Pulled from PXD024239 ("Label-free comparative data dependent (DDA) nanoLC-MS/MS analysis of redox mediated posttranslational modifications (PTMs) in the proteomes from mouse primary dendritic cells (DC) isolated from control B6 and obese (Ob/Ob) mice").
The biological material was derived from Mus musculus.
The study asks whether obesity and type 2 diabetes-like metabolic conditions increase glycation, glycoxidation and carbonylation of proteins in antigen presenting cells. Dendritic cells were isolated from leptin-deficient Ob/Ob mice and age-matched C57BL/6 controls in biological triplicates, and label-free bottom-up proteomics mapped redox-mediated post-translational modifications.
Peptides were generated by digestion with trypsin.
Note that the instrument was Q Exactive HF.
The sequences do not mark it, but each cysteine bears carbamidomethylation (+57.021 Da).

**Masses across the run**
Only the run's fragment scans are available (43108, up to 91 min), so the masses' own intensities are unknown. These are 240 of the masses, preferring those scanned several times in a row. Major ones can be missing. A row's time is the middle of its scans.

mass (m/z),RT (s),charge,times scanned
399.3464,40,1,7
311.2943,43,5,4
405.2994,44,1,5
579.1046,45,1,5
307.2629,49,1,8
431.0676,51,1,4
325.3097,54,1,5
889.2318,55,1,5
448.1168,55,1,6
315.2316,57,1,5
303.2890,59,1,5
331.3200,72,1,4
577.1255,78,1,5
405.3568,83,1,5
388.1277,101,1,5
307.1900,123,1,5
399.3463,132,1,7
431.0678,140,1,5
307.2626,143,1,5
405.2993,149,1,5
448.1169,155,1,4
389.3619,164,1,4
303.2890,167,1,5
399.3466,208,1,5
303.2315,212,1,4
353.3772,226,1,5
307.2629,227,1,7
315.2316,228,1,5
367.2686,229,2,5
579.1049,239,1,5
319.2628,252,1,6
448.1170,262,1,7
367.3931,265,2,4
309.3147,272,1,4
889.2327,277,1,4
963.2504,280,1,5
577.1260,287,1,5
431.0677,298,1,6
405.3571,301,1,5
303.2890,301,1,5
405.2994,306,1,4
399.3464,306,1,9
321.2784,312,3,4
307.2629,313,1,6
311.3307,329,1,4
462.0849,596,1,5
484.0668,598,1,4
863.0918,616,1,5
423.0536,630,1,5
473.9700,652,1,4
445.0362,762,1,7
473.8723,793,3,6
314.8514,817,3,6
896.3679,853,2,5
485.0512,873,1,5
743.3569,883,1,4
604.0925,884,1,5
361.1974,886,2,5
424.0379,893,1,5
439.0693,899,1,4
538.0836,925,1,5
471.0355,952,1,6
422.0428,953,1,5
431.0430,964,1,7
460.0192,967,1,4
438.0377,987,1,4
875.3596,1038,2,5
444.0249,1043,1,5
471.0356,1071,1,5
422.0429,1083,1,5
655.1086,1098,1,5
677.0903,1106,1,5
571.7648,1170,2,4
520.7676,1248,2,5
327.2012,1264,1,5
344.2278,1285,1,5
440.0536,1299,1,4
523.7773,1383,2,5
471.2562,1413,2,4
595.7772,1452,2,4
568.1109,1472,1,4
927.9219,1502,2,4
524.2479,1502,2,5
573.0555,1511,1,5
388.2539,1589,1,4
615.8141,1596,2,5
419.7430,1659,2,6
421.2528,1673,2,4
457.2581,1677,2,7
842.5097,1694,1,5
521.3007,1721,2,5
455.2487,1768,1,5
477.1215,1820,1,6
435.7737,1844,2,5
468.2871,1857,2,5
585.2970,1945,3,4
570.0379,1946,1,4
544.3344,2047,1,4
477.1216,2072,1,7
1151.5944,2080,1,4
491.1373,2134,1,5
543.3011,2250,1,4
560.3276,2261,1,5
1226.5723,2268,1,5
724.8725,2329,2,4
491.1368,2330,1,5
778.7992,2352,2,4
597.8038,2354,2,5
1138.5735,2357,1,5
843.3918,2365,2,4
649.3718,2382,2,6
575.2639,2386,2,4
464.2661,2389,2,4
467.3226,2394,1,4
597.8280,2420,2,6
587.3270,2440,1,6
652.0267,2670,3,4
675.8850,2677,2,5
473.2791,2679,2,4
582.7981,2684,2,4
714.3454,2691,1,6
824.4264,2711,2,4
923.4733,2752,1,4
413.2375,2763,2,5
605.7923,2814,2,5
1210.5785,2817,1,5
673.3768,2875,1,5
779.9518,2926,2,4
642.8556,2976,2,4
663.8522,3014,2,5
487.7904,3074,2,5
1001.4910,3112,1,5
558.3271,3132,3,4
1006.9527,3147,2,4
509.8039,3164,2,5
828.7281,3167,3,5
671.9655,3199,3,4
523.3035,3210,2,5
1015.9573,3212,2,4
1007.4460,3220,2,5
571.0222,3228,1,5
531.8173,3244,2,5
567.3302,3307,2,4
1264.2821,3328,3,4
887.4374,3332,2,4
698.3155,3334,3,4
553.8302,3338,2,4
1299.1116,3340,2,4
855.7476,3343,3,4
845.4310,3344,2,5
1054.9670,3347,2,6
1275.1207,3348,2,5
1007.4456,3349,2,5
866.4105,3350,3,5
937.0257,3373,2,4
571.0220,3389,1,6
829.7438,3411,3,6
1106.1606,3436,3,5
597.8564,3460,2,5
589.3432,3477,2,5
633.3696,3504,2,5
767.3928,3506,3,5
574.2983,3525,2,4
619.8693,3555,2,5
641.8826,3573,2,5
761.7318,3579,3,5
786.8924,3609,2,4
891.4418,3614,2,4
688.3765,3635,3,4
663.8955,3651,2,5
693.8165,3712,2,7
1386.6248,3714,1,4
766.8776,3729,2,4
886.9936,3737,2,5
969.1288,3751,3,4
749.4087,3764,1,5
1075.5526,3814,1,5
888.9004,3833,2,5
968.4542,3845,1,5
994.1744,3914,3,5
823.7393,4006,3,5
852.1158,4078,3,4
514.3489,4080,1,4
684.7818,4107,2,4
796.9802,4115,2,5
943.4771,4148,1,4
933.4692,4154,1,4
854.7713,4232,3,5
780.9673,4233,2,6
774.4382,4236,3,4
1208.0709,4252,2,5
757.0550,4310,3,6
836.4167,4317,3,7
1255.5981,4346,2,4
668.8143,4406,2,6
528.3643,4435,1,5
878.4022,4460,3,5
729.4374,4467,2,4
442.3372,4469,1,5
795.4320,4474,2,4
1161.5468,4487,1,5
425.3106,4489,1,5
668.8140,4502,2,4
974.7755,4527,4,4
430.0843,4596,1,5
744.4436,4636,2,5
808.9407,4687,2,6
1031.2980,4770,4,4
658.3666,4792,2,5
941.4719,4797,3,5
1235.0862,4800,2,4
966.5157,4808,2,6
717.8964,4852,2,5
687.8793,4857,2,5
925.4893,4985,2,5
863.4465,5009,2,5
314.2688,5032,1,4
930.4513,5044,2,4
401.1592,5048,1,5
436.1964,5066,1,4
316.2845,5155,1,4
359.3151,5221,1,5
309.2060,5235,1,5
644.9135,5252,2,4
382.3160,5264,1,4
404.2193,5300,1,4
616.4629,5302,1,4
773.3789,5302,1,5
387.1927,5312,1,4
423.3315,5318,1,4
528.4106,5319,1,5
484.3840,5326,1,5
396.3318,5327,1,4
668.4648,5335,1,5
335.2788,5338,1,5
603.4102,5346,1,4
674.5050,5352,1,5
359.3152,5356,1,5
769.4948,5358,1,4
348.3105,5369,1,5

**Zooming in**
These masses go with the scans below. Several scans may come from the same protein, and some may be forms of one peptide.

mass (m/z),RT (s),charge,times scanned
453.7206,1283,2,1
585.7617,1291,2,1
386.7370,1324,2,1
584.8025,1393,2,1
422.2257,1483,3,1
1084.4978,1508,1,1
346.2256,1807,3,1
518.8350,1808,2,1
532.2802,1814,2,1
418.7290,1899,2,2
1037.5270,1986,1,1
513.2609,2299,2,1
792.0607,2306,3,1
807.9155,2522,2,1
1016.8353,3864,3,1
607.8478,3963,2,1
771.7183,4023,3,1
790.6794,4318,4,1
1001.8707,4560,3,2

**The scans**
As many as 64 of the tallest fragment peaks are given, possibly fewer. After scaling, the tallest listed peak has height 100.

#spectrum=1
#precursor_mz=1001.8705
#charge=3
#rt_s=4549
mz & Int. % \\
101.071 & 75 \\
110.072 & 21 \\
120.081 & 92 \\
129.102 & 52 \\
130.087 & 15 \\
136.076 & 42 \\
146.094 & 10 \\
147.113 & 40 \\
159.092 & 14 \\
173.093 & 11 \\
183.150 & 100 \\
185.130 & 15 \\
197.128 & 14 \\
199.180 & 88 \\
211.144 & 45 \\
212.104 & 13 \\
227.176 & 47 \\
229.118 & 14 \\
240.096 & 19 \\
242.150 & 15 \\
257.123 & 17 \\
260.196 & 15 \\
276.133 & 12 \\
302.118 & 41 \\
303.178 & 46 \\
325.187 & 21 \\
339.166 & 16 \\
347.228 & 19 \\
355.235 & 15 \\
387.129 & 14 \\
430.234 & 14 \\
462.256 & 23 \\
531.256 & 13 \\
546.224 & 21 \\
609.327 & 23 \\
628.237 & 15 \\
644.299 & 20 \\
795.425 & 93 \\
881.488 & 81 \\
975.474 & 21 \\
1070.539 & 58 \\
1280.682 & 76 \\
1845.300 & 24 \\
Assignments: 147.113 y1 +K, 260.196 y2 +L, 347.228 y3 +S, 462.256 y4 +D, 795.425 y7 +GYI, 1070.539 y9 +FQ, 1280.682 y11 +PI, 227.176 b2 +LL, 355.235 b3 +Q, 129.102 y1-H2O, 130.087 y1-NH3, 199.180 a2, 183.150 PI-CO internal, 211.144 PI internal, 229.118 ID internal, 242.150 LQ internal, 257.123 QQ internal, 276.133 FQ internal, 325.187 PIN internal, 101.071 imm(Q), 120.081 imm(F), 136.076 imm(Y)
Peptide call: LLQQM[Oxidation]NVGTRPINLEPIFQGYIDSLK (90%)
Protein: Keratin, type II cytoskeletal 2 epidermal (KRT2, P35908, Homo sapiens) (or a close relative), a common contaminant

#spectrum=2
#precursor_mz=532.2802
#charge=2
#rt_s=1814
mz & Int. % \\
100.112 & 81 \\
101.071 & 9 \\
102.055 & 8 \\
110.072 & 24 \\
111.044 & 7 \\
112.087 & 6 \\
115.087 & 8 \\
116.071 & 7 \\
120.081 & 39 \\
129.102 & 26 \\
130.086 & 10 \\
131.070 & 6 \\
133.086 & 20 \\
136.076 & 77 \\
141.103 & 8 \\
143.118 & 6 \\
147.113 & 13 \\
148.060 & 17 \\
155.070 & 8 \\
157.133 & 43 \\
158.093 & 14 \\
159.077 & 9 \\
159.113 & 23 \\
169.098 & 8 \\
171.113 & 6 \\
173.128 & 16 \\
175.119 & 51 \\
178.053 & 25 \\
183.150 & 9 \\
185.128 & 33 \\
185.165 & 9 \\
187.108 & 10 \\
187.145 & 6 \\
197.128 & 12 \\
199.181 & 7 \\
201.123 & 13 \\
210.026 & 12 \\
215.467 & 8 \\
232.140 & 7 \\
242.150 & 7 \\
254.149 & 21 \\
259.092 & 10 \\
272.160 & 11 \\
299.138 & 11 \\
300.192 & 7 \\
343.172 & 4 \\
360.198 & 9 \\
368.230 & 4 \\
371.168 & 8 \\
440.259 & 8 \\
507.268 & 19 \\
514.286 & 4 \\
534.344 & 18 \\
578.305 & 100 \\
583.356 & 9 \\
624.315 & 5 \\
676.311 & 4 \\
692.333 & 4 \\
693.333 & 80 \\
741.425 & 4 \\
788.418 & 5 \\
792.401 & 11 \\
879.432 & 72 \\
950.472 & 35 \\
Assignments: 175.119 y1 +R, 232.140 y2 +G, 360.198 y3 +Q, 507.268 y4 +F, 578.305 y5 +A, 693.333 y6 +D, 792.401 y7 +V, 879.432 y8 +S, 950.472 y9 +A, 185.128 b2 +IA, 272.160 b3 +S, 158.093 y1-NH3, 343.172 y3-NH3, 676.311 y6-NH3, 254.149 b3-H2O, 157.133 a2, 159.077 AS internal, 159.113 SV-CO internal, 169.098 SV-H2O internal, 187.108 SV internal, 101.071 imm(Q), 112.087 imm(R-NH3), 120.081 imm(F)
Peptide call: IASVDAFQGR (99%)
Protein: Regulator of nonsense transcripts 1 (Upf1, Q9EPU0)

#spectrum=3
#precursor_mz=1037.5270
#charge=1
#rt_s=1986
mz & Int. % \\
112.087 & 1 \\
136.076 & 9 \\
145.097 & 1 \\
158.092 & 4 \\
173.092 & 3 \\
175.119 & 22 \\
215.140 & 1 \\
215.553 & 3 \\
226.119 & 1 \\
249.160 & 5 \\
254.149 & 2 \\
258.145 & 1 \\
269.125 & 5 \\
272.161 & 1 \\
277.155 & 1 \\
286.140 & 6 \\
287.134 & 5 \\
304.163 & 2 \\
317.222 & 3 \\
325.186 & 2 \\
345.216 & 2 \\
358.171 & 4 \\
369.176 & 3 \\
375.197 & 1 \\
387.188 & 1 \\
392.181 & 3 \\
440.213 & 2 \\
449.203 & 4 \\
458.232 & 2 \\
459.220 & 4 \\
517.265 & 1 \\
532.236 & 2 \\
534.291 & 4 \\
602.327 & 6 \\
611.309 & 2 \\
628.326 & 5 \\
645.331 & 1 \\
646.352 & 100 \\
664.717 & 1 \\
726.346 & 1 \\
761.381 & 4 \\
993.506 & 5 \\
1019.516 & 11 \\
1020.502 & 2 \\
Assignments: 175.119 y1 +R, 304.163 y2 +E, 375.197 y3 +A, 646.352 y6 +GLT, 761.381 y7 +D, 277.155 b2 +YL, 392.181 b3 +D, 449.203 b4 +G, 458.232 y4-H2O, 459.220 y4-NH3, 645.331 b6-H2O, 249.160 a2, 1019.516 precursor-H2O, 1020.502 precursor-NH3, 145.097 TA-CO internal, 173.092 TA internal, 215.140 LT internal, 254.149 GLT-H2O internal, 272.161 GLT internal, 286.140 LDG internal, 387.188 DGLT internal, 112.087 imm(R-NH3), 136.076 imm(Y)
Peptide call: YLDGLTAER (99%)
Protein: Keratin, type II cytoskeletal 2 epidermal (KRT2, P35908, Homo sapiens) (or a close relative), a common contaminant

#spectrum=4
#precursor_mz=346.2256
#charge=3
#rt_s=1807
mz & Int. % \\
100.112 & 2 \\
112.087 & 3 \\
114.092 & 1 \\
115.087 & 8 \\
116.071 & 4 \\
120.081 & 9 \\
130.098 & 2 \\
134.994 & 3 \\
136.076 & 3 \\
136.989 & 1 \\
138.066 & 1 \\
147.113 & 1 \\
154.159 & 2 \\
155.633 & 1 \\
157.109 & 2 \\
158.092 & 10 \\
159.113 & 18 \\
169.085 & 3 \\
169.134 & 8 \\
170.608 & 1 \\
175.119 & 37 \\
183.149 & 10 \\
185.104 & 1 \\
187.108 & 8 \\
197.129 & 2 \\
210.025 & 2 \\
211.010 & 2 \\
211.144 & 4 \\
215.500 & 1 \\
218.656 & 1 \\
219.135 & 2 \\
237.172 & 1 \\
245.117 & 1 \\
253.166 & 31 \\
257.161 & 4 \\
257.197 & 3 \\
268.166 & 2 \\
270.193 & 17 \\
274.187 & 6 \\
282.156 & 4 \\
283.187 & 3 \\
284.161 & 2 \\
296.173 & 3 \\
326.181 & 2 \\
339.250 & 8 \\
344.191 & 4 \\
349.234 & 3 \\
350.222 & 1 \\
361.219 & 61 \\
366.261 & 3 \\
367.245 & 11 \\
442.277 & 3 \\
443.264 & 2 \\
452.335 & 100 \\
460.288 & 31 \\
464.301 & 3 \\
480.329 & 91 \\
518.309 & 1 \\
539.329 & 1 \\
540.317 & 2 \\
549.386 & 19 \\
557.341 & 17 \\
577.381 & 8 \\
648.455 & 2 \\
Assignments: 175.119 y1 +R, 274.187 y2 +V, 361.219 y3 +S, 460.288 y4 +V, 557.341 y5 +P, 270.193 b2 +LR, 367.245 b3 +P, 480.329 b4 +L, 577.381 b5 +P, 157.109 y1-H2O, 158.092 y1-NH3, 257.161 y2-NH3, 344.191 y3-NH3, 442.277 y4-H2O, 443.264 y4-NH3, 539.329 y5-H2O, 540.317 y5-NH3, 253.166 b2-NH3, 349.234 b3-H2O, 350.222 b3-NH3, 339.250 a3, 452.335 a4, 549.386 a5, 159.113 VS-CO internal, 169.134 PV-CO internal, 183.149 PL-CO internal, 187.108 VS internal, 197.129 PV internal, 211.144 PL internal, 284.161 PVS internal, 464.301 RPLP internal, 112.087 imm(R-NH3)
Peptide call: LRPLPVSVR (99%)
Protein: 26S proteasome non-ATPase regulatory subunit 2 (Psmd2, Q8VDM4)

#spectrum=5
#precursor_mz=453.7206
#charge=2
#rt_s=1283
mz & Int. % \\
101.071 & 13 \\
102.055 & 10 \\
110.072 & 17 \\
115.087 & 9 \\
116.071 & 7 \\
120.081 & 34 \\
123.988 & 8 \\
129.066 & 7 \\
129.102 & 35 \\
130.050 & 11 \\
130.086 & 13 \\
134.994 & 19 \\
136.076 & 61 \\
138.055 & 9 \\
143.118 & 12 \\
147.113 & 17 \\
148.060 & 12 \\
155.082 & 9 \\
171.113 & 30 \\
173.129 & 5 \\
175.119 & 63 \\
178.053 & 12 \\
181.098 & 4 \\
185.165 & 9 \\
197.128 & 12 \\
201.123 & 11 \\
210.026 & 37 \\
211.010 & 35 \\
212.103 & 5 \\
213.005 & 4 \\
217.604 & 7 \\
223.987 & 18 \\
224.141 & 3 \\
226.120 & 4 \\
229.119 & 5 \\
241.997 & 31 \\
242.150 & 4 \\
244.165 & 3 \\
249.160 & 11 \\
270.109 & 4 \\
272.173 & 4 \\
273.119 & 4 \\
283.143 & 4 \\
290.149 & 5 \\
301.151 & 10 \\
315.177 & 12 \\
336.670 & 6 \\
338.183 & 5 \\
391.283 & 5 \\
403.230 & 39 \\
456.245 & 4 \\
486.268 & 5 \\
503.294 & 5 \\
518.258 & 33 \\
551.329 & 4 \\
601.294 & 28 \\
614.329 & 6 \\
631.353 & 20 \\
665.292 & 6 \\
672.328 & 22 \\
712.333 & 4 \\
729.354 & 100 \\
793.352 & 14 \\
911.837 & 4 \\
Assignments: 175.119 y1 +R, 290.149 y2 +D, 403.230 y3 +L, 518.258 y4 +D, 665.292 y5 +M[Oxidation], 793.352 y7 +GA, 171.113 b2 +LG, 242.150 b3 +A, 273.119 y2-NH3, 601.294 y5-CH4SO, 672.328 y6-CH4SO, 729.354 y7-CH4SO, 224.141 b3-H2O, 143.118 a2
Peptide call: LGAM[Oxidation]DLDR (99%)
Protein: WD repeat-containing protein 43 (Wdr43, Q6ZQL4)

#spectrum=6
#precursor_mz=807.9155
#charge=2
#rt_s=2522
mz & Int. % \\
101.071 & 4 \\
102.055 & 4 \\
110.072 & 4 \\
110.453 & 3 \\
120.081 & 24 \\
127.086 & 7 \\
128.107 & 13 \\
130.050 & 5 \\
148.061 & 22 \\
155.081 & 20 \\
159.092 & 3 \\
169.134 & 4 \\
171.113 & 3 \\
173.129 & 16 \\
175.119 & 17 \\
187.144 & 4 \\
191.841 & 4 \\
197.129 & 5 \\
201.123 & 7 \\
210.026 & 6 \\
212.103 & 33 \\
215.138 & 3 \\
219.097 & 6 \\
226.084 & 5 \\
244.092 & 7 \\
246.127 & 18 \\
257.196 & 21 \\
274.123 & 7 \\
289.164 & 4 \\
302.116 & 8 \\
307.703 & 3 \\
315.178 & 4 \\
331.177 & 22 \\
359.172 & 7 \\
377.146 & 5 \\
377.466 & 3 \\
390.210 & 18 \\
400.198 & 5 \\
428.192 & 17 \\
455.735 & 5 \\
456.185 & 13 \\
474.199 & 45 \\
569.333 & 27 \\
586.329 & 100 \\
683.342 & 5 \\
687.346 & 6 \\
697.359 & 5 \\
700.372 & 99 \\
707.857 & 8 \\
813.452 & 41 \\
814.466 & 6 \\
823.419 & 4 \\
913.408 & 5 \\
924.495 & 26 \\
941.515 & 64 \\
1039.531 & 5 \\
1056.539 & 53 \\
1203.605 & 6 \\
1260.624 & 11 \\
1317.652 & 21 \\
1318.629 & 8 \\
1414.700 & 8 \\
Assignments: 175.119 y1 +R, 289.164 y2 +N, 390.210 y3 +T, 586.329 y5 +PV, 700.372 y6 +N, 813.452 y7 +I, 941.515 y8 +Q, 1056.539 y9 +D, 1203.605 y10 +F, 1260.624 y11 +G, 1317.652 y12 +G, 1414.700 y13 +P, 707.857 y13^2, 201.123 b2 +VT, 683.342 y6-NH3, 924.495 y8-NH3, 173.129 a2, 127.086 PG-CO internal, 155.081 PG internal, 169.134 PV-CO internal, 197.129 PV internal, 212.103 NP internal, 244.092 DQ internal, 359.172 PGGF internal, 377.146 GGFD internal, 474.199 PGGFD internal, 101.071 imm(Q), 120.081 imm(F)
Peptide call: VTPGGFDQINPVTNR (99%)
Protein: DnaJ heat shock protein family (Hsp40) member C13 (Dnajc13, D4AFX7)

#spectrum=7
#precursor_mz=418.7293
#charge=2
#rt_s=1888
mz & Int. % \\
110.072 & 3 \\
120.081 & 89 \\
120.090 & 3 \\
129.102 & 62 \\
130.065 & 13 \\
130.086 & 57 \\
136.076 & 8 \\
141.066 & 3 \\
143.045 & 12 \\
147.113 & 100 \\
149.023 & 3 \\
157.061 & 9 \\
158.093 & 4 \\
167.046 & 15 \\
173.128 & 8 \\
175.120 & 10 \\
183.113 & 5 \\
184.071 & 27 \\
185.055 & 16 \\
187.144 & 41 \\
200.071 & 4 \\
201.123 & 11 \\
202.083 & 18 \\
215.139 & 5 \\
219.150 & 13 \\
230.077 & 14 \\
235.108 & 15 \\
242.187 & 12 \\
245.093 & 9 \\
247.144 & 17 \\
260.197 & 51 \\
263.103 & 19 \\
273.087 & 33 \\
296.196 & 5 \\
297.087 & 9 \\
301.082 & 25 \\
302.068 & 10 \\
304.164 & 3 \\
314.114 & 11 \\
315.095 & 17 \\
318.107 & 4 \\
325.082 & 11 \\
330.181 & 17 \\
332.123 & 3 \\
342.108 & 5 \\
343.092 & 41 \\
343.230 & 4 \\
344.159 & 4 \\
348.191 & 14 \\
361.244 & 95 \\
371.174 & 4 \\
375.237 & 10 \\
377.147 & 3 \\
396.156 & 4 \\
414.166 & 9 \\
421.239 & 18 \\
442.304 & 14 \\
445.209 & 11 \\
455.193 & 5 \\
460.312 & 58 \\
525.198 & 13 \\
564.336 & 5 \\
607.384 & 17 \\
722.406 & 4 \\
Assignments: 147.113 y1 +K, 260.197 y2 +L, 361.244 y3 +T, 460.312 y4 +V, 607.384 y5 +F, 722.406 y6 +D, 230.077 b2 +ND, 377.147 b3 +F, 129.102 y1-H2O, 130.086 y1-NH3, 242.187 y2-H2O, 343.230 y3-H2O, 442.304 y4-H2O, 202.083 a2, 173.128 VT-CO internal, 183.113 VT-H2O internal, 187.144 TL-CO internal, 201.123 VT internal, 215.139 TL internal, 219.150 FV-CO internal, 235.108 DF-CO internal, 247.144 FV internal, 263.103 DF internal, 330.181 FVT-H2O internal, 348.191 FVT internal, 120.081 imm(F)
Peptide call: NDFVTLK (80%); or NDFVTIK (15%)
Protein: Keratin, type II cytoskeletal 2 epidermal (KRT2, P35908, Homo sapiens) (or a close relative), a common contaminant

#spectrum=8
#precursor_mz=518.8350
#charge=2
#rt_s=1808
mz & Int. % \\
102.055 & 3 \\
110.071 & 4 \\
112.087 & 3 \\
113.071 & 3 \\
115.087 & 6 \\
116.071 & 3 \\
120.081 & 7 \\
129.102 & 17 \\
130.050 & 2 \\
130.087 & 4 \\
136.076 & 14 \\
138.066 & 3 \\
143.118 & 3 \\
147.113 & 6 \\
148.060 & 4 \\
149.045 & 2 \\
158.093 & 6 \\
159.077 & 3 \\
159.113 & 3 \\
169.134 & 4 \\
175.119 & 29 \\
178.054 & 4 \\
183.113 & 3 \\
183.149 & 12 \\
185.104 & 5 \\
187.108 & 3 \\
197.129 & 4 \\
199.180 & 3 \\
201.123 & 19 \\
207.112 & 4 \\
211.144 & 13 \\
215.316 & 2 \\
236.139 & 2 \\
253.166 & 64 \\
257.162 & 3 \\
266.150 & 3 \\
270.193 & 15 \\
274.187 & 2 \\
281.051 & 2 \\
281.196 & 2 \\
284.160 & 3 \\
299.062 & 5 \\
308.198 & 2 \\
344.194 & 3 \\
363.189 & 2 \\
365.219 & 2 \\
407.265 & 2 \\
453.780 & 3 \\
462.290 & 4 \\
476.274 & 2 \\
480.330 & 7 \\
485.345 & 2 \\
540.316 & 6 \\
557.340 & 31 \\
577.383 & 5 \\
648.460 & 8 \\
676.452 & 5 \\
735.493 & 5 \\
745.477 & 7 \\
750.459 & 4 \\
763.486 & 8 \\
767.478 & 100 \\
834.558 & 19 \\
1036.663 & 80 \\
Same neutral mass as scan 4, at another charge and at about the same time. Recurring here: scan 4's b2, b4, b5, y1, y2 and y5.
Assignments: 175.119 y1 +R, 274.187 y2 +V, 557.340 y5 +PVS, 767.478 y7 +PL, 462.290 y8^2 +R, 270.193 b2 +LR, 480.330 b4 +PL, 577.383 b5 +P, 676.452 b6 +V, 763.486 b7 +S, 158.093 y1-NH3, 257.162 y2-NH3, 344.194 y3-NH3, 540.316 y5-NH3, 453.780 y8-NH3^2, 253.166 b2-NH3, 745.477 b7-H2O, 648.460 a6, 735.493 a7, 1036.663 precursor, 159.113 VS-CO internal, 169.134 PV-CO internal, 183.149 PL-CO internal, 187.108 VS internal, 197.129 PV internal, 211.144 PL internal, 266.150 PVS-H2O internal, 284.160 PVS internal, 308.198 PLP internal, 407.265 PLPV internal, 112.087 imm(R-NH3)
Peptide call: LRPLPVSVR (99%)
Protein: 26S proteasome non-ATPase regulatory subunit 2 (Psmd2, Q8VDM4)

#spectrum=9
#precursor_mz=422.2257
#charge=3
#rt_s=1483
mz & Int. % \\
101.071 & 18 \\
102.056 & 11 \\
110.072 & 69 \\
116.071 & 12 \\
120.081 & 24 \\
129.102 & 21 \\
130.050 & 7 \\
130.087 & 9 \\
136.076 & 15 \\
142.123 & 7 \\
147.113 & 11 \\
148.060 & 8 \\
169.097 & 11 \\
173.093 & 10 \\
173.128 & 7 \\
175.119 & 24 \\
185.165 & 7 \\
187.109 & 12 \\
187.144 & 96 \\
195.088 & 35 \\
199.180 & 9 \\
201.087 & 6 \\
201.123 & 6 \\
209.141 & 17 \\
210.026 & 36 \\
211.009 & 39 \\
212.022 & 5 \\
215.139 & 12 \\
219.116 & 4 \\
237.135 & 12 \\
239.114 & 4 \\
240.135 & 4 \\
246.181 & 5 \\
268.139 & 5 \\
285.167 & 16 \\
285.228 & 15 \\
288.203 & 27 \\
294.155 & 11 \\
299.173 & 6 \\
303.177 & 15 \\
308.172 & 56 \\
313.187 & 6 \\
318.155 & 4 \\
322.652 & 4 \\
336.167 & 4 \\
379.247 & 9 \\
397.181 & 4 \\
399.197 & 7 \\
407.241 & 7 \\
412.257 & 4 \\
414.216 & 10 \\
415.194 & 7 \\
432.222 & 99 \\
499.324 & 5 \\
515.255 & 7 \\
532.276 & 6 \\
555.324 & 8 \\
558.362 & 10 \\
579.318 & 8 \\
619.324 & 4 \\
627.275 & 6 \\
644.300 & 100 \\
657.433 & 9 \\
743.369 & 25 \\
Assignments: 148.060 y1 +E, 432.222 y3 +QR, 644.300 y5 +PD, 322.652 y5^2, 743.369 y6 +V, 215.139 b2 +TL, 130.050 y1-H2O, 415.194 y3-NH3, 627.275 y5-NH3, 187.144 a2, 195.088 GH internal, 209.141 HV-CO internal, 237.135 HV internal, 285.167 QR internal, 294.155 GHV internal, 308.172 IGH internal, 407.241 IGHV internal, 101.071 imm(Q), 102.056 imm(E), 110.072 imm(H)
Peptide call: TLIGHVPDQRE (98%)
Protein: Phosphoenolpyruvate carboxykinase [GTP], mitochondrial (Pck2, Q8BH04)

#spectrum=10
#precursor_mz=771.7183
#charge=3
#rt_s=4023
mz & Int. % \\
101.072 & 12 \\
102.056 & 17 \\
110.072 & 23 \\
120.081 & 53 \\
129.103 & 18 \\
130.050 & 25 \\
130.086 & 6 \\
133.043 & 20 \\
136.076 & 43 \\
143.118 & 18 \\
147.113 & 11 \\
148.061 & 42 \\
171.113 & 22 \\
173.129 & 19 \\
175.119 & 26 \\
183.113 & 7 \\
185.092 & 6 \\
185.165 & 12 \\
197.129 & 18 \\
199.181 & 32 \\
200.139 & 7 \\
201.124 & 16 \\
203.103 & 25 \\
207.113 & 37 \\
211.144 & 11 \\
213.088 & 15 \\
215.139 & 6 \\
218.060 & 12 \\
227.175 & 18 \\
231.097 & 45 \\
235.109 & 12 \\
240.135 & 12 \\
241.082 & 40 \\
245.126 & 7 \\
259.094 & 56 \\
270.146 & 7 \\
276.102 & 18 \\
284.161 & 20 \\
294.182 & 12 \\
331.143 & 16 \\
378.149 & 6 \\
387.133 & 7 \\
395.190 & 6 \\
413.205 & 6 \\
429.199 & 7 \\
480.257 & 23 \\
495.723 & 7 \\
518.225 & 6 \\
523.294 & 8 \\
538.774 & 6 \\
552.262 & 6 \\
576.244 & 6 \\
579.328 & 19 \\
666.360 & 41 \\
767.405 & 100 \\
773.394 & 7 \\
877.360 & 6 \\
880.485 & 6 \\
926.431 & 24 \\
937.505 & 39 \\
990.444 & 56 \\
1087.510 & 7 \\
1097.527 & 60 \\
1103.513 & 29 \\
Assignments: 175.119 y1 +R, 480.257 y4 +AFS, 579.328 y5 +V, 666.360 y6 +S, 767.405 y7 +T, 880.485 y8 +I, 937.505 y9 +G, 1097.527 y10 +C, 227.175 b2 +LL, 990.444 b8, 495.723 b8^2, 1103.513 b9 +I, 552.262 b9^2, 245.126 y2-NH3, 926.431 b8-CH4SO, 199.181 a2, 143.118 GI-CO internal, 171.113 GI internal, 197.129 IT-H2O internal, 207.113 FS-CO internal, 215.139 IT internal, 218.060 CG internal, 235.109 FS internal, 331.143 ICG internal, 110.072 imm(H), 120.081 imm(F), 133.043 imm(C(cam)), 136.076 imm(Y)
Peptide call: LLM[Oxidation]YSHDNIICGITSVAFSR (98%)
Protein: Guanine nucleotide-binding protein G(I)/G(S)/G(T) subunit beta-2 (Gnb2, P62880)

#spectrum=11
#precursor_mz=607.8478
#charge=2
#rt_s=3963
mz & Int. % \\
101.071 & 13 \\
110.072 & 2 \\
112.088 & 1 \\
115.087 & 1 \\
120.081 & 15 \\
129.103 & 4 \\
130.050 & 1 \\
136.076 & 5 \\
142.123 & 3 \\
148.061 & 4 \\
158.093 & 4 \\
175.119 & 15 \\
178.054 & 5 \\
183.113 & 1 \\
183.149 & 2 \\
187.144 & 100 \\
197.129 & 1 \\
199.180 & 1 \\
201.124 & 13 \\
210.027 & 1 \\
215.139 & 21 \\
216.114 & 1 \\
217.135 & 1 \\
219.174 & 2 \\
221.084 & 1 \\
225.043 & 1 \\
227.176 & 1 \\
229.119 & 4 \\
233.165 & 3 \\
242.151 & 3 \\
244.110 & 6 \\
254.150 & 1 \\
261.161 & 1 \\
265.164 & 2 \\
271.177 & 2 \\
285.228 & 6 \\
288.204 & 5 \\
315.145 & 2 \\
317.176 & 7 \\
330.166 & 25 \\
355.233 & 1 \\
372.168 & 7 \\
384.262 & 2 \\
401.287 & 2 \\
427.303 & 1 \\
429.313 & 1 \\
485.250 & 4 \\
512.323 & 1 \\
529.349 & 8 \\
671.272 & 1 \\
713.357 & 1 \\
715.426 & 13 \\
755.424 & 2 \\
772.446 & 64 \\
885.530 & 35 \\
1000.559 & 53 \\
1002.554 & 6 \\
Assignments: 175.119 y1 +R, 288.204 y2 +L, 401.287 y3 +L, 529.349 y4 +Q, 715.426 y5 +W, 772.446 y6 +G, 885.530 y7 +I, 1000.559 y8 +D, 215.139 b2 +TL, 330.166 b3 +D, 158.093 y1-NH3, 271.177 y2-NH3, 384.262 y3-NH3, 512.323 y4-NH3, 755.424 y6-NH3, 197.129 b2-H2O, 187.144 a2, 199.180 LL-CO internal, 201.124 LD-CO internal, 216.114 GW-CO internal, 227.176 LL internal, 229.119 LD internal, 242.151 QL internal, 244.110 GW internal, 315.145 WQ internal, 355.233 QLL internal, 372.168 GWQ internal, 485.250 IGWQ internal, 101.071 imm(Q), 112.088 imm(R-NH3)
Peptide call: TLDIGWQLLR (99%)
Protein: V-type proton ATPase subunit B, brain isoform (Atp6v1b2, P62814)

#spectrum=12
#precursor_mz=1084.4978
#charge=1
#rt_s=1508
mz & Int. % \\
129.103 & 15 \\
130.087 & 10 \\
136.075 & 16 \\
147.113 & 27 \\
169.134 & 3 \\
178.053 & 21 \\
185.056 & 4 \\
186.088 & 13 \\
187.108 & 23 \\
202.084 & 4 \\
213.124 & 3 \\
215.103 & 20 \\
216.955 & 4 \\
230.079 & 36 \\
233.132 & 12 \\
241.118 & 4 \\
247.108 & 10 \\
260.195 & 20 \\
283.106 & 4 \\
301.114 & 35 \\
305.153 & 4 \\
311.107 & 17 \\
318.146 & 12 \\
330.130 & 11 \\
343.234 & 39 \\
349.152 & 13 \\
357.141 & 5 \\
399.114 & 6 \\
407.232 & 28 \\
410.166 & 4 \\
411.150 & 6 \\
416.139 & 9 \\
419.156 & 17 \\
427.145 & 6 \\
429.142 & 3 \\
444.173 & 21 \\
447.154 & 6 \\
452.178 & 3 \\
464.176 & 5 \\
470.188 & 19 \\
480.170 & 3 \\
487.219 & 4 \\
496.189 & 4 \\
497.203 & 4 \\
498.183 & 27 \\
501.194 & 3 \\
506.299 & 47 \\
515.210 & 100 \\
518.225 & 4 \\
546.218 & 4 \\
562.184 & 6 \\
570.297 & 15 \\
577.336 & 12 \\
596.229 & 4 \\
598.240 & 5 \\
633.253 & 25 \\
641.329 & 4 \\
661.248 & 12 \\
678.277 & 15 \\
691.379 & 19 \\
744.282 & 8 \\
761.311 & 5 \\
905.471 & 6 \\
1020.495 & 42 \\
Assignments: 147.113 y1 +K, 260.195 y2 +I, 407.232 y3 +M[Oxidation], 570.297 y4 +Y, 641.329 y5 +A, 215.103 b2 +DV, 330.130 b3 +D, 444.173 b4 +N, 515.210 b5 +A, 678.277 b6 +Y, 129.103 y1-H2O, 343.234 y3-CH4SO, 506.299 y4-CH4SO, 577.336 y5-CH4SO, 691.379 y6-CH4SO, 905.471 y8-CH4SO, 427.145 b4-NH3, 497.203 b5-H2O, 498.183 b5-NH3, 661.248 b6-NH3, 761.311 b7-CH4SO, 187.108 a2, 487.219 a5, 1020.495 precursor-CH4SO, 301.114 DNA internal, 349.152 NAY internal, 464.176 DNAY internal, 496.189 NAYM[Oxidation] internal, 136.075 imm(Y)
Peptide call: DVDNAYM[Oxidation]IK (99%)
Protein: Keratin, type II cytoskeletal 2 epidermal (KRT2, P35908, Homo sapiens) (or a close relative), a common contaminant

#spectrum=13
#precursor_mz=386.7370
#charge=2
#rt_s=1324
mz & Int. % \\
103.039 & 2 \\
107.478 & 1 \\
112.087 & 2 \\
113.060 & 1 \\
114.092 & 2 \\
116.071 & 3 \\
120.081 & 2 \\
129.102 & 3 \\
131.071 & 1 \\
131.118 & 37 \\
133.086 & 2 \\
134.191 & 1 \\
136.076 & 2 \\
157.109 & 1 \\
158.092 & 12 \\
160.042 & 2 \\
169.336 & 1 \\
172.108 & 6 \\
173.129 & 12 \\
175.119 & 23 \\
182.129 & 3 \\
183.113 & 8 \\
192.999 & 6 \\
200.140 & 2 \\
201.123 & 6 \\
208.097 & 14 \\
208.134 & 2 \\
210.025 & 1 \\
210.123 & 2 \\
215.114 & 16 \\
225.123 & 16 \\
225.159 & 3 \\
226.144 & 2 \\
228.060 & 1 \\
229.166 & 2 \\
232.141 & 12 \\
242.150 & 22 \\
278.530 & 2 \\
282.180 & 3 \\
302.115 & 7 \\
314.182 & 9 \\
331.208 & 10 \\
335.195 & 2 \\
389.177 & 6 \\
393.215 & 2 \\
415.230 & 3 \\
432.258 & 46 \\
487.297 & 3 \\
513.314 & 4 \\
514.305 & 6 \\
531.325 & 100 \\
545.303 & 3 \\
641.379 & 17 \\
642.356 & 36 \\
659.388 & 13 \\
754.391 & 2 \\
Assignments: 175.119 y1 +R, 232.141 y2 +G, 331.208 y3 +V, 432.258 y4 +T, 531.325 y5 +V, 659.388 y6 +Q, 242.150 b2 +LQ, 157.109 y1-H2O, 158.092 y1-NH3, 215.114 y2-NH3, 314.182 y3-NH3, 415.230 y4-NH3, 513.314 y5-H2O, 514.305 y5-NH3, 641.379 y6-H2O, 642.356 y6-NH3, 225.123 b2-NH3, 173.129 VT-CO internal, 183.113 VT-H2O internal, 201.123 VT internal, 112.087 imm(R-NH3)
Peptide call: LQVTVGR (99%)
Protein: Keratin, type II cytoskeletal 2 epidermal (KRT2, P35908, Homo sapiens) (or a close relative), a common contaminant

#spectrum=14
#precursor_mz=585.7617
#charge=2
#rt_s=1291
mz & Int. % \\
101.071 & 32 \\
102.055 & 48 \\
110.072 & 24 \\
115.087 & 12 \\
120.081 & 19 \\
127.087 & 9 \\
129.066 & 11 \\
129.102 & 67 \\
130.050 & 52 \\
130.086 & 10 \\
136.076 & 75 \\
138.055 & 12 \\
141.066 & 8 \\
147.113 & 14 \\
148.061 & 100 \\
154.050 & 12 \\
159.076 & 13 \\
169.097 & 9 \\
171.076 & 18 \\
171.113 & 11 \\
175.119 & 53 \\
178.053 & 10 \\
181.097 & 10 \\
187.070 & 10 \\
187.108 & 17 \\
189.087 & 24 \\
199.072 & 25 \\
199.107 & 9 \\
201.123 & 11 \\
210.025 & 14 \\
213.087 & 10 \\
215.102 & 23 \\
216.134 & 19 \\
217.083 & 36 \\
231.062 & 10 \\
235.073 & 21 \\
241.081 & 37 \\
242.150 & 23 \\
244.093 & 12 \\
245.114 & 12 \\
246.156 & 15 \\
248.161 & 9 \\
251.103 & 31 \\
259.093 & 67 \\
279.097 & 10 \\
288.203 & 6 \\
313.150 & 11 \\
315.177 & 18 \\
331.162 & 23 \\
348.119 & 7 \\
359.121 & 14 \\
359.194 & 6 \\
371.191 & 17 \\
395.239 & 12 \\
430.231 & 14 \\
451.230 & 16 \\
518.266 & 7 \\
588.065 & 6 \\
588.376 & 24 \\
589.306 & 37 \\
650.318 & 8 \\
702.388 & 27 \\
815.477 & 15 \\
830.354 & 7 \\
Assignments: 148.061 y1 +E, 216.134 b2 +SK, 331.162 b3 +D, 430.231 b4 +V, 130.050 y1-H2O, 259.093 y2-H2O, 199.107 b2-NH3, 313.150 b3-H2O, 102.055 imm(E), 136.076 imm(Y)
Peptide call: SKDVVDYSEE (60%)
Protein: V-type proton ATPase subunit B, brain isoform (Atp6v1b2, P62814), if the peptide is right

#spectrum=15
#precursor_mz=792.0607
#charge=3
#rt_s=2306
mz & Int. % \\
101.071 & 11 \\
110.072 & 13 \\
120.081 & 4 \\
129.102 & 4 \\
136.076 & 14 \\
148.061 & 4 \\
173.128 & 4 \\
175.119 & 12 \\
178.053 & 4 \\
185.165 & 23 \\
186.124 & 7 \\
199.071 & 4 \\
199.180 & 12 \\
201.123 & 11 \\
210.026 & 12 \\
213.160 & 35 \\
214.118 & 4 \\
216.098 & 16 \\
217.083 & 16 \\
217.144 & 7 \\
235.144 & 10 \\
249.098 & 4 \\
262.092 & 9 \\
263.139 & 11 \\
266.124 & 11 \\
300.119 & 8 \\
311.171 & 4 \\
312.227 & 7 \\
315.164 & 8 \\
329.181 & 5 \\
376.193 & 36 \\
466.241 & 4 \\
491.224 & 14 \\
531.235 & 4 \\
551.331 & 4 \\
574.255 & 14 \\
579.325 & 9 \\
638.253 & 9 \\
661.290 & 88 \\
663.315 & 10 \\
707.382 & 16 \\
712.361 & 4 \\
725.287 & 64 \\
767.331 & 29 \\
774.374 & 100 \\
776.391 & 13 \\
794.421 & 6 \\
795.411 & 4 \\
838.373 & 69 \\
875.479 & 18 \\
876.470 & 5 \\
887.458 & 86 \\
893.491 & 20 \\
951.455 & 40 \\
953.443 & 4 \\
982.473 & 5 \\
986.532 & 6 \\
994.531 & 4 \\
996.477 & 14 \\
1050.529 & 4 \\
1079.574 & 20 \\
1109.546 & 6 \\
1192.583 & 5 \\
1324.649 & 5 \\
Assignments: 175.119 y1 +R, 376.193 y3 +NS, 491.224 y4 +D, 638.253 y5 +M[Oxidation], 725.287 y6 +S, 838.373 y7 +L, 951.455 y8 +I, 1050.529 y9 +V, 201.123 b2 +IS, 329.181 b3 +Q, 579.325 b5 +IH, 707.382 b6 +Q, 794.421 b7 +S, 893.491 b8 +V, 994.531 b9 +T, 1109.546 b10 +D, 1324.649 b12 +TN, 712.361 b13^2 +V, 574.255 y5-CH4SO, 661.290 y6-CH4SO, 774.374 y7-CH4SO, 887.458 y8-CH4SO, 986.532 y9-CH4SO, 311.171 b3-H2O, 875.479 b8-H2O, 1192.583 b11-H2O, 173.128 a2, 551.331 a5, 315.164 QSV internal, 466.241 SQIH internal, 101.071 imm(Q), 110.072 imm(H)
Peptide call: ISQIHQSVTDTNVILSM[Oxidation]DNSR (99%)
Protein: Keratin, type II cytoskeletal 2 epidermal (KRT2, P35908, Homo sapiens) (or a close relative), a common contaminant

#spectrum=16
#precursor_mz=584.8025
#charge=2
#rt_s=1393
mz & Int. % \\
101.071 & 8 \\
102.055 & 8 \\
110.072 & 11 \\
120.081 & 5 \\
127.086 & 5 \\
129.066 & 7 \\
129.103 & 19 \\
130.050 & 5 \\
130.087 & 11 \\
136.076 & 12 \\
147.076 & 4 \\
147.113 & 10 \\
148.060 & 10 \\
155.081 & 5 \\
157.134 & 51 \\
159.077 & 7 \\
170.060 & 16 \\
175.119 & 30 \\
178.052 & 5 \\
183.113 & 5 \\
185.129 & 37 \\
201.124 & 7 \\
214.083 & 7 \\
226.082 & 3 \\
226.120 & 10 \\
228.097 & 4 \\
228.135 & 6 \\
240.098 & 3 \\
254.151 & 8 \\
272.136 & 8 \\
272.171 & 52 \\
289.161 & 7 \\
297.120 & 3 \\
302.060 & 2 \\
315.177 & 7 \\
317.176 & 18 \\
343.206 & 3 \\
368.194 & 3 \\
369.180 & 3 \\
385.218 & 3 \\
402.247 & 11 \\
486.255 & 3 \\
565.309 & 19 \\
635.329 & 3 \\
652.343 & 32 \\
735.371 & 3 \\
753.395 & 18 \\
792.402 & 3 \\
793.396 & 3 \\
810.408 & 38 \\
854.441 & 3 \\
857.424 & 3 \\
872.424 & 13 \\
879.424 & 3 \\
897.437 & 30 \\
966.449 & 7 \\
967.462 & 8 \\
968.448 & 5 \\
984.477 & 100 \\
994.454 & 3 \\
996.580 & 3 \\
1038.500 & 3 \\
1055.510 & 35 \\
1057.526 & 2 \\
Assignments: 175.119 y1 +R, 289.161 y2 +N, 402.247 y3 +L, 565.309 y4 +Y, 652.343 y5 +S, 753.395 y6 +T, 810.408 y7 +G, 897.437 y8 +S, 984.477 y9 +S, 1055.510 y10 +A, 185.129 b2 +IA, 272.136 y2-NH3, 385.218 y3-NH3, 735.371 y6-H2O, 368.194 y6-H2O^2, 792.402 y7-H2O, 879.424 y8-H2O, 967.462 y9-NH3, 254.151 b3-H2O, 157.134 a2, 159.077 AS internal, 228.135 LN internal, 136.076 imm(Y)
Peptide call: IASSGTSYLNR (99%)
Protein: Regulator of nonsense transcripts 1 (Upf1, Q9EPU0)

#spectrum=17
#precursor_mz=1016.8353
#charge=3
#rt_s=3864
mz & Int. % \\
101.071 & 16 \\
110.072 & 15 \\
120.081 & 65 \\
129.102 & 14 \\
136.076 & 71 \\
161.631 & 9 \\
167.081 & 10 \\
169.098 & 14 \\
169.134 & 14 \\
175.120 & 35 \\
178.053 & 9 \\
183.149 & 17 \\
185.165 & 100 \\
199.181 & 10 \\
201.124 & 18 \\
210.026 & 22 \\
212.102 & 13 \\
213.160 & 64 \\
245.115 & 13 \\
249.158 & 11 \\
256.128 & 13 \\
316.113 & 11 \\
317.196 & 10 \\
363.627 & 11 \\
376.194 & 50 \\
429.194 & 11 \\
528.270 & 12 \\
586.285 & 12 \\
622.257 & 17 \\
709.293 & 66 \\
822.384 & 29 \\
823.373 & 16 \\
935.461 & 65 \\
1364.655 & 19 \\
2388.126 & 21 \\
Assignments: 175.120 y1 +R, 376.194 y3 +NS, 622.257 y5 +MD, 709.293 y6 +S, 822.384 y7 +L, 935.461 y8 +I, 1364.655 y12, 213.160 b2 +VL, 185.165 a2, 201.124 IS internal, 316.113 DAE internal, 101.071 imm(Q), 110.072 imm(H), 136.076 imm(Y)
Peptide call: VLYDAEISQIHQSVTDTNVILSMDNSR (90%)
Protein: Keratin, type II cytoskeletal 2 epidermal (KRT2, P35908, Homo sapiens) (or a close relative), a common contaminant

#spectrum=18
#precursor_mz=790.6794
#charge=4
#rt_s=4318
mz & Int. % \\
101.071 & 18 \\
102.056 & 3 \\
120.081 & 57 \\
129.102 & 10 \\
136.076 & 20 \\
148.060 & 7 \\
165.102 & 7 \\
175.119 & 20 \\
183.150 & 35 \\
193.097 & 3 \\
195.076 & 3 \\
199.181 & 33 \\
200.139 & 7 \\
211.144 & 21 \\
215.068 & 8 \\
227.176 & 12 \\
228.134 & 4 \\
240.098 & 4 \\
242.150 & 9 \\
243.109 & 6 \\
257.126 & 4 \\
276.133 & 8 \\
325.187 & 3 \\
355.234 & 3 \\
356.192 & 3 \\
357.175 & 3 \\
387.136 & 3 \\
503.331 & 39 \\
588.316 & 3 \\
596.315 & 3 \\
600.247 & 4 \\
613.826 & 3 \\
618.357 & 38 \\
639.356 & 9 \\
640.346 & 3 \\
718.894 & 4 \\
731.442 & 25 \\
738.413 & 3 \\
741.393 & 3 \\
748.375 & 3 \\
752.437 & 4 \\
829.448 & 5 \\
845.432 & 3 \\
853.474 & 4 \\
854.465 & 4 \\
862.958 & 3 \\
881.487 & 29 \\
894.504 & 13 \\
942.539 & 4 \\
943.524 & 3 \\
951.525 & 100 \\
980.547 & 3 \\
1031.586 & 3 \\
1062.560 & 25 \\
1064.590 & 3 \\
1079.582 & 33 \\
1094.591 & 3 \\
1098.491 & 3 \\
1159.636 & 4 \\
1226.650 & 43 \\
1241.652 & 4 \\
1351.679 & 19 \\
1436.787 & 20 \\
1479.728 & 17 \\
Against scan 1, this peptide measures about 156.10 Da heavier. The peaks in common include scan 1's b2 and b3. Moved by the same mass: scan 1's y3 to 503.331 (y4 here), y4 to 618.357 (y5 here), y7 to 951.525 (y8 here), y9 to 1226.650 (y10 here), y11 to 1436.787 (y12 here).
Assignments: 175.119 y1 +R, 503.331 y4 +SLK, 618.357 y5 +D, 731.442 y6 +I, 894.504 y7 +Y, 951.525 y8 +G, 1079.582 y9 +Q, 1226.650 y10 +F, 613.826 y10^2, 1436.787 y12 +PI, 718.894 y12^2, 227.176 b2 +LL, 355.234 b3 +Q, 741.393 b13^2, 200.139 y3-NH3^2, 1062.560 y9-NH3, 199.181 a2, 183.150 PI-CO internal, 211.144 PI internal, 228.134 IN internal, 242.150 LQ internal, 257.126 QQ internal, 276.133 FQ internal, 325.187 PIN internal, 357.175 NLE internal, 101.071 imm(Q), 102.056 imm(E), 120.081 imm(F), 136.076 imm(Y)
Peptide call: LLQQM[Oxidation]NVGTRPINLEPIFQGYIDSLKR (90%)
Protein: Keratin, type II cytoskeletal 2 epidermal (KRT2, P35908, Homo sapiens) (or a close relative), a common contaminant

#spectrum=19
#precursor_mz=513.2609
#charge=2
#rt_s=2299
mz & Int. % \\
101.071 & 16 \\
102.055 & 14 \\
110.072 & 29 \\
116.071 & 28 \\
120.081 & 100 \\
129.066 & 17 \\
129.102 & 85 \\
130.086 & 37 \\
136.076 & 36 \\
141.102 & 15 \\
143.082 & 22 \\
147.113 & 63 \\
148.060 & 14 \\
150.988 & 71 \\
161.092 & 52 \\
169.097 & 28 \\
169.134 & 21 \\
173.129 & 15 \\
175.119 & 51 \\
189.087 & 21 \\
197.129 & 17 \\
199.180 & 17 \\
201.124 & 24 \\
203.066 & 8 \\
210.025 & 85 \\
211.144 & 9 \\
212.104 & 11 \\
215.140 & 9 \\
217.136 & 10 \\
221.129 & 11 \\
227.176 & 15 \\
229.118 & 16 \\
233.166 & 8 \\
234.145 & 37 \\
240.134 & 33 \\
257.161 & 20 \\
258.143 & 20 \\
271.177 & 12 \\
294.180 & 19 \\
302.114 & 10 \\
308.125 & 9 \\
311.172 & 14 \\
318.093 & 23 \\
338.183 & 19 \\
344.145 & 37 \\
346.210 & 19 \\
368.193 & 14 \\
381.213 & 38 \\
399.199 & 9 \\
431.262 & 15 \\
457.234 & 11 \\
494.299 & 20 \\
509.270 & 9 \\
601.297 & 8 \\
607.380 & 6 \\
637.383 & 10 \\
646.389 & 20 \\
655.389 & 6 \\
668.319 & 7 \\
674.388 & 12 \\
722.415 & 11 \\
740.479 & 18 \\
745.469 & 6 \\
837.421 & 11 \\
Assignments: 147.113 y1 +K, 234.145 y2 +S, 381.213 y3 +F, 494.299 y4 +L, 607.380 y5 +L, 722.415 y6 +D, 189.087 b2 +TS, 129.102 y1-H2O, 130.086 y1-NH3, 161.092 a2, 318.093 SDD internal, 344.145 DDL internal, 120.081 imm(F)
Peptide call: TSDDLLFSK (99%)
Protein: DnaJ heat shock protein family (Hsp40) member C13 (Dnajc13, D4AFX7)

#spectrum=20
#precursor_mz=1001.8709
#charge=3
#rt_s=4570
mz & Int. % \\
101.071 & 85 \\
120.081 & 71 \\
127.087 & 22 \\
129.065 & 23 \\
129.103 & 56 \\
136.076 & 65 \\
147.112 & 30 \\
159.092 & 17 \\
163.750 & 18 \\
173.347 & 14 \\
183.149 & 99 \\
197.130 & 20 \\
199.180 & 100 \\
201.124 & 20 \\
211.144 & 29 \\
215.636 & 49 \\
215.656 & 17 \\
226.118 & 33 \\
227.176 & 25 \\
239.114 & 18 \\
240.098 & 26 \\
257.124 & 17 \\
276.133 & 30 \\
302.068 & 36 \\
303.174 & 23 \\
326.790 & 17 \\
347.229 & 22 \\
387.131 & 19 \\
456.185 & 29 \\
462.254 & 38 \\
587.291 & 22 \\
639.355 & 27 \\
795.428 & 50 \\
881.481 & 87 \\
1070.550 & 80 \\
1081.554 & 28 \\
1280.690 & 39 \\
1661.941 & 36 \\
The same precursor as scan 1 and at about the same time. Recurring here: scan 1's b2, y1, y3, y4, y7, y9 and y11.
Assignments: 147.112 y1 +K, 347.229 y3 +SL, 462.254 y4 +D, 795.428 y7 +GYI, 1070.550 y9 +FQ, 1280.690 y11 +PI, 227.176 b2 +LL, 129.103 y1-H2O, 199.180 a2, 101.071 imm(Q), 120.081 imm(F), 136.076 imm(Y)
Peptide call: LLQQM[Oxidation]NVGTRPINLEPIFQGYIDSLK (90%)
Protein: Keratin, type II cytoskeletal 2 epidermal (KRT2, P35908, Homo sapiens) (or a close relative), a common contaminant

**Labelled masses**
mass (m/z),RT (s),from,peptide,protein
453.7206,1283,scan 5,LGAM[Oxidation]DLDR,Wdr43
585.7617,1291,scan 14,SKDVVDYSEE (uncertain),"Atp6v1b2, if the peptide is right"
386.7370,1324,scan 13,LQVTVGR,"KRT2 of Homo sapiens (or a close relative), a contaminant"
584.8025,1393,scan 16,IASSGTSYLNR,Upf1
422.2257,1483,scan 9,TLIGHVPDQRE,Pck2
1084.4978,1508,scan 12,DVDNAYM[Oxidation]IK,"KRT2 of Homo sapiens (or a close relative), a contaminant"
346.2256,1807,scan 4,LRPLPVSVR,Psmd2
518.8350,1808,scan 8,LRPLPVSVR,Psmd2
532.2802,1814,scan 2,IASVDAFQGR,Upf1
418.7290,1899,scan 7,NDFVTLK (I or L uncertain),"KRT2 of Homo sapiens (or a close relative), a contaminant"
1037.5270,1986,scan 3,YLDGLTAER,"KRT2 of Homo sapiens (or a close relative), a contaminant"
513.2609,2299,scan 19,TSDDLLFSK,Dnajc13
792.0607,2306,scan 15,ISQIHQSVTDTNVILSM[Oxidation]DNSR,"KRT2 of Homo sapiens (or a close relative), a contaminant"
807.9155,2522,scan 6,VTPGGFDQINPVTNR,Dnajc13
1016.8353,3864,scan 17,VLYDAEISQIHQSVTDTNVILSMDNSR,"KRT2 of Homo sapiens (or a close relative), a contaminant"
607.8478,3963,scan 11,TLDIGWQLLR,Atp6v1b2
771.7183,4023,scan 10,LLM[Oxidation]YSHDNIICGITSVAFSR,Gnb2
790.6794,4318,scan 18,LLQQM[Oxidation]NVGTRPINLEPIFQGYIDSLKR,"KRT2 of Homo sapiens (or a close relative), a contaminant"
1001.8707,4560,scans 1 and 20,LLQQM[Oxidation]NVGTRPINLEPIFQGYIDSLK,"KRT2 of Homo sapiens (or a close relative), a contaminant"

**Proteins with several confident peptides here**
- Scans 1, 3, 7, 12, 13, 15, 17, 18 and 20: 8 peptides of Keratin, type II cytoskeletal 2 epidermal (KRT2, P35908, Homo sapiens), a common contaminant. These scans cover residues 212-247, 280-286, 288-296, 315-341 and 378-384 of its 639 residues.
- Scans 2 and 16: 2 peptides of Regulator of nonsense transcripts 1 (Upf1, Q9EPU0). These scans cover residues 763-773 and 829-838 of its 1124 residues.
- Scans 6 and 19: 2 peptides of DnaJ heat shock protein family (Hsp40) member C13 (Dnajc13, D4AFX7). These scans cover residues 132-146 and 1411-1419 of its 2248 residues.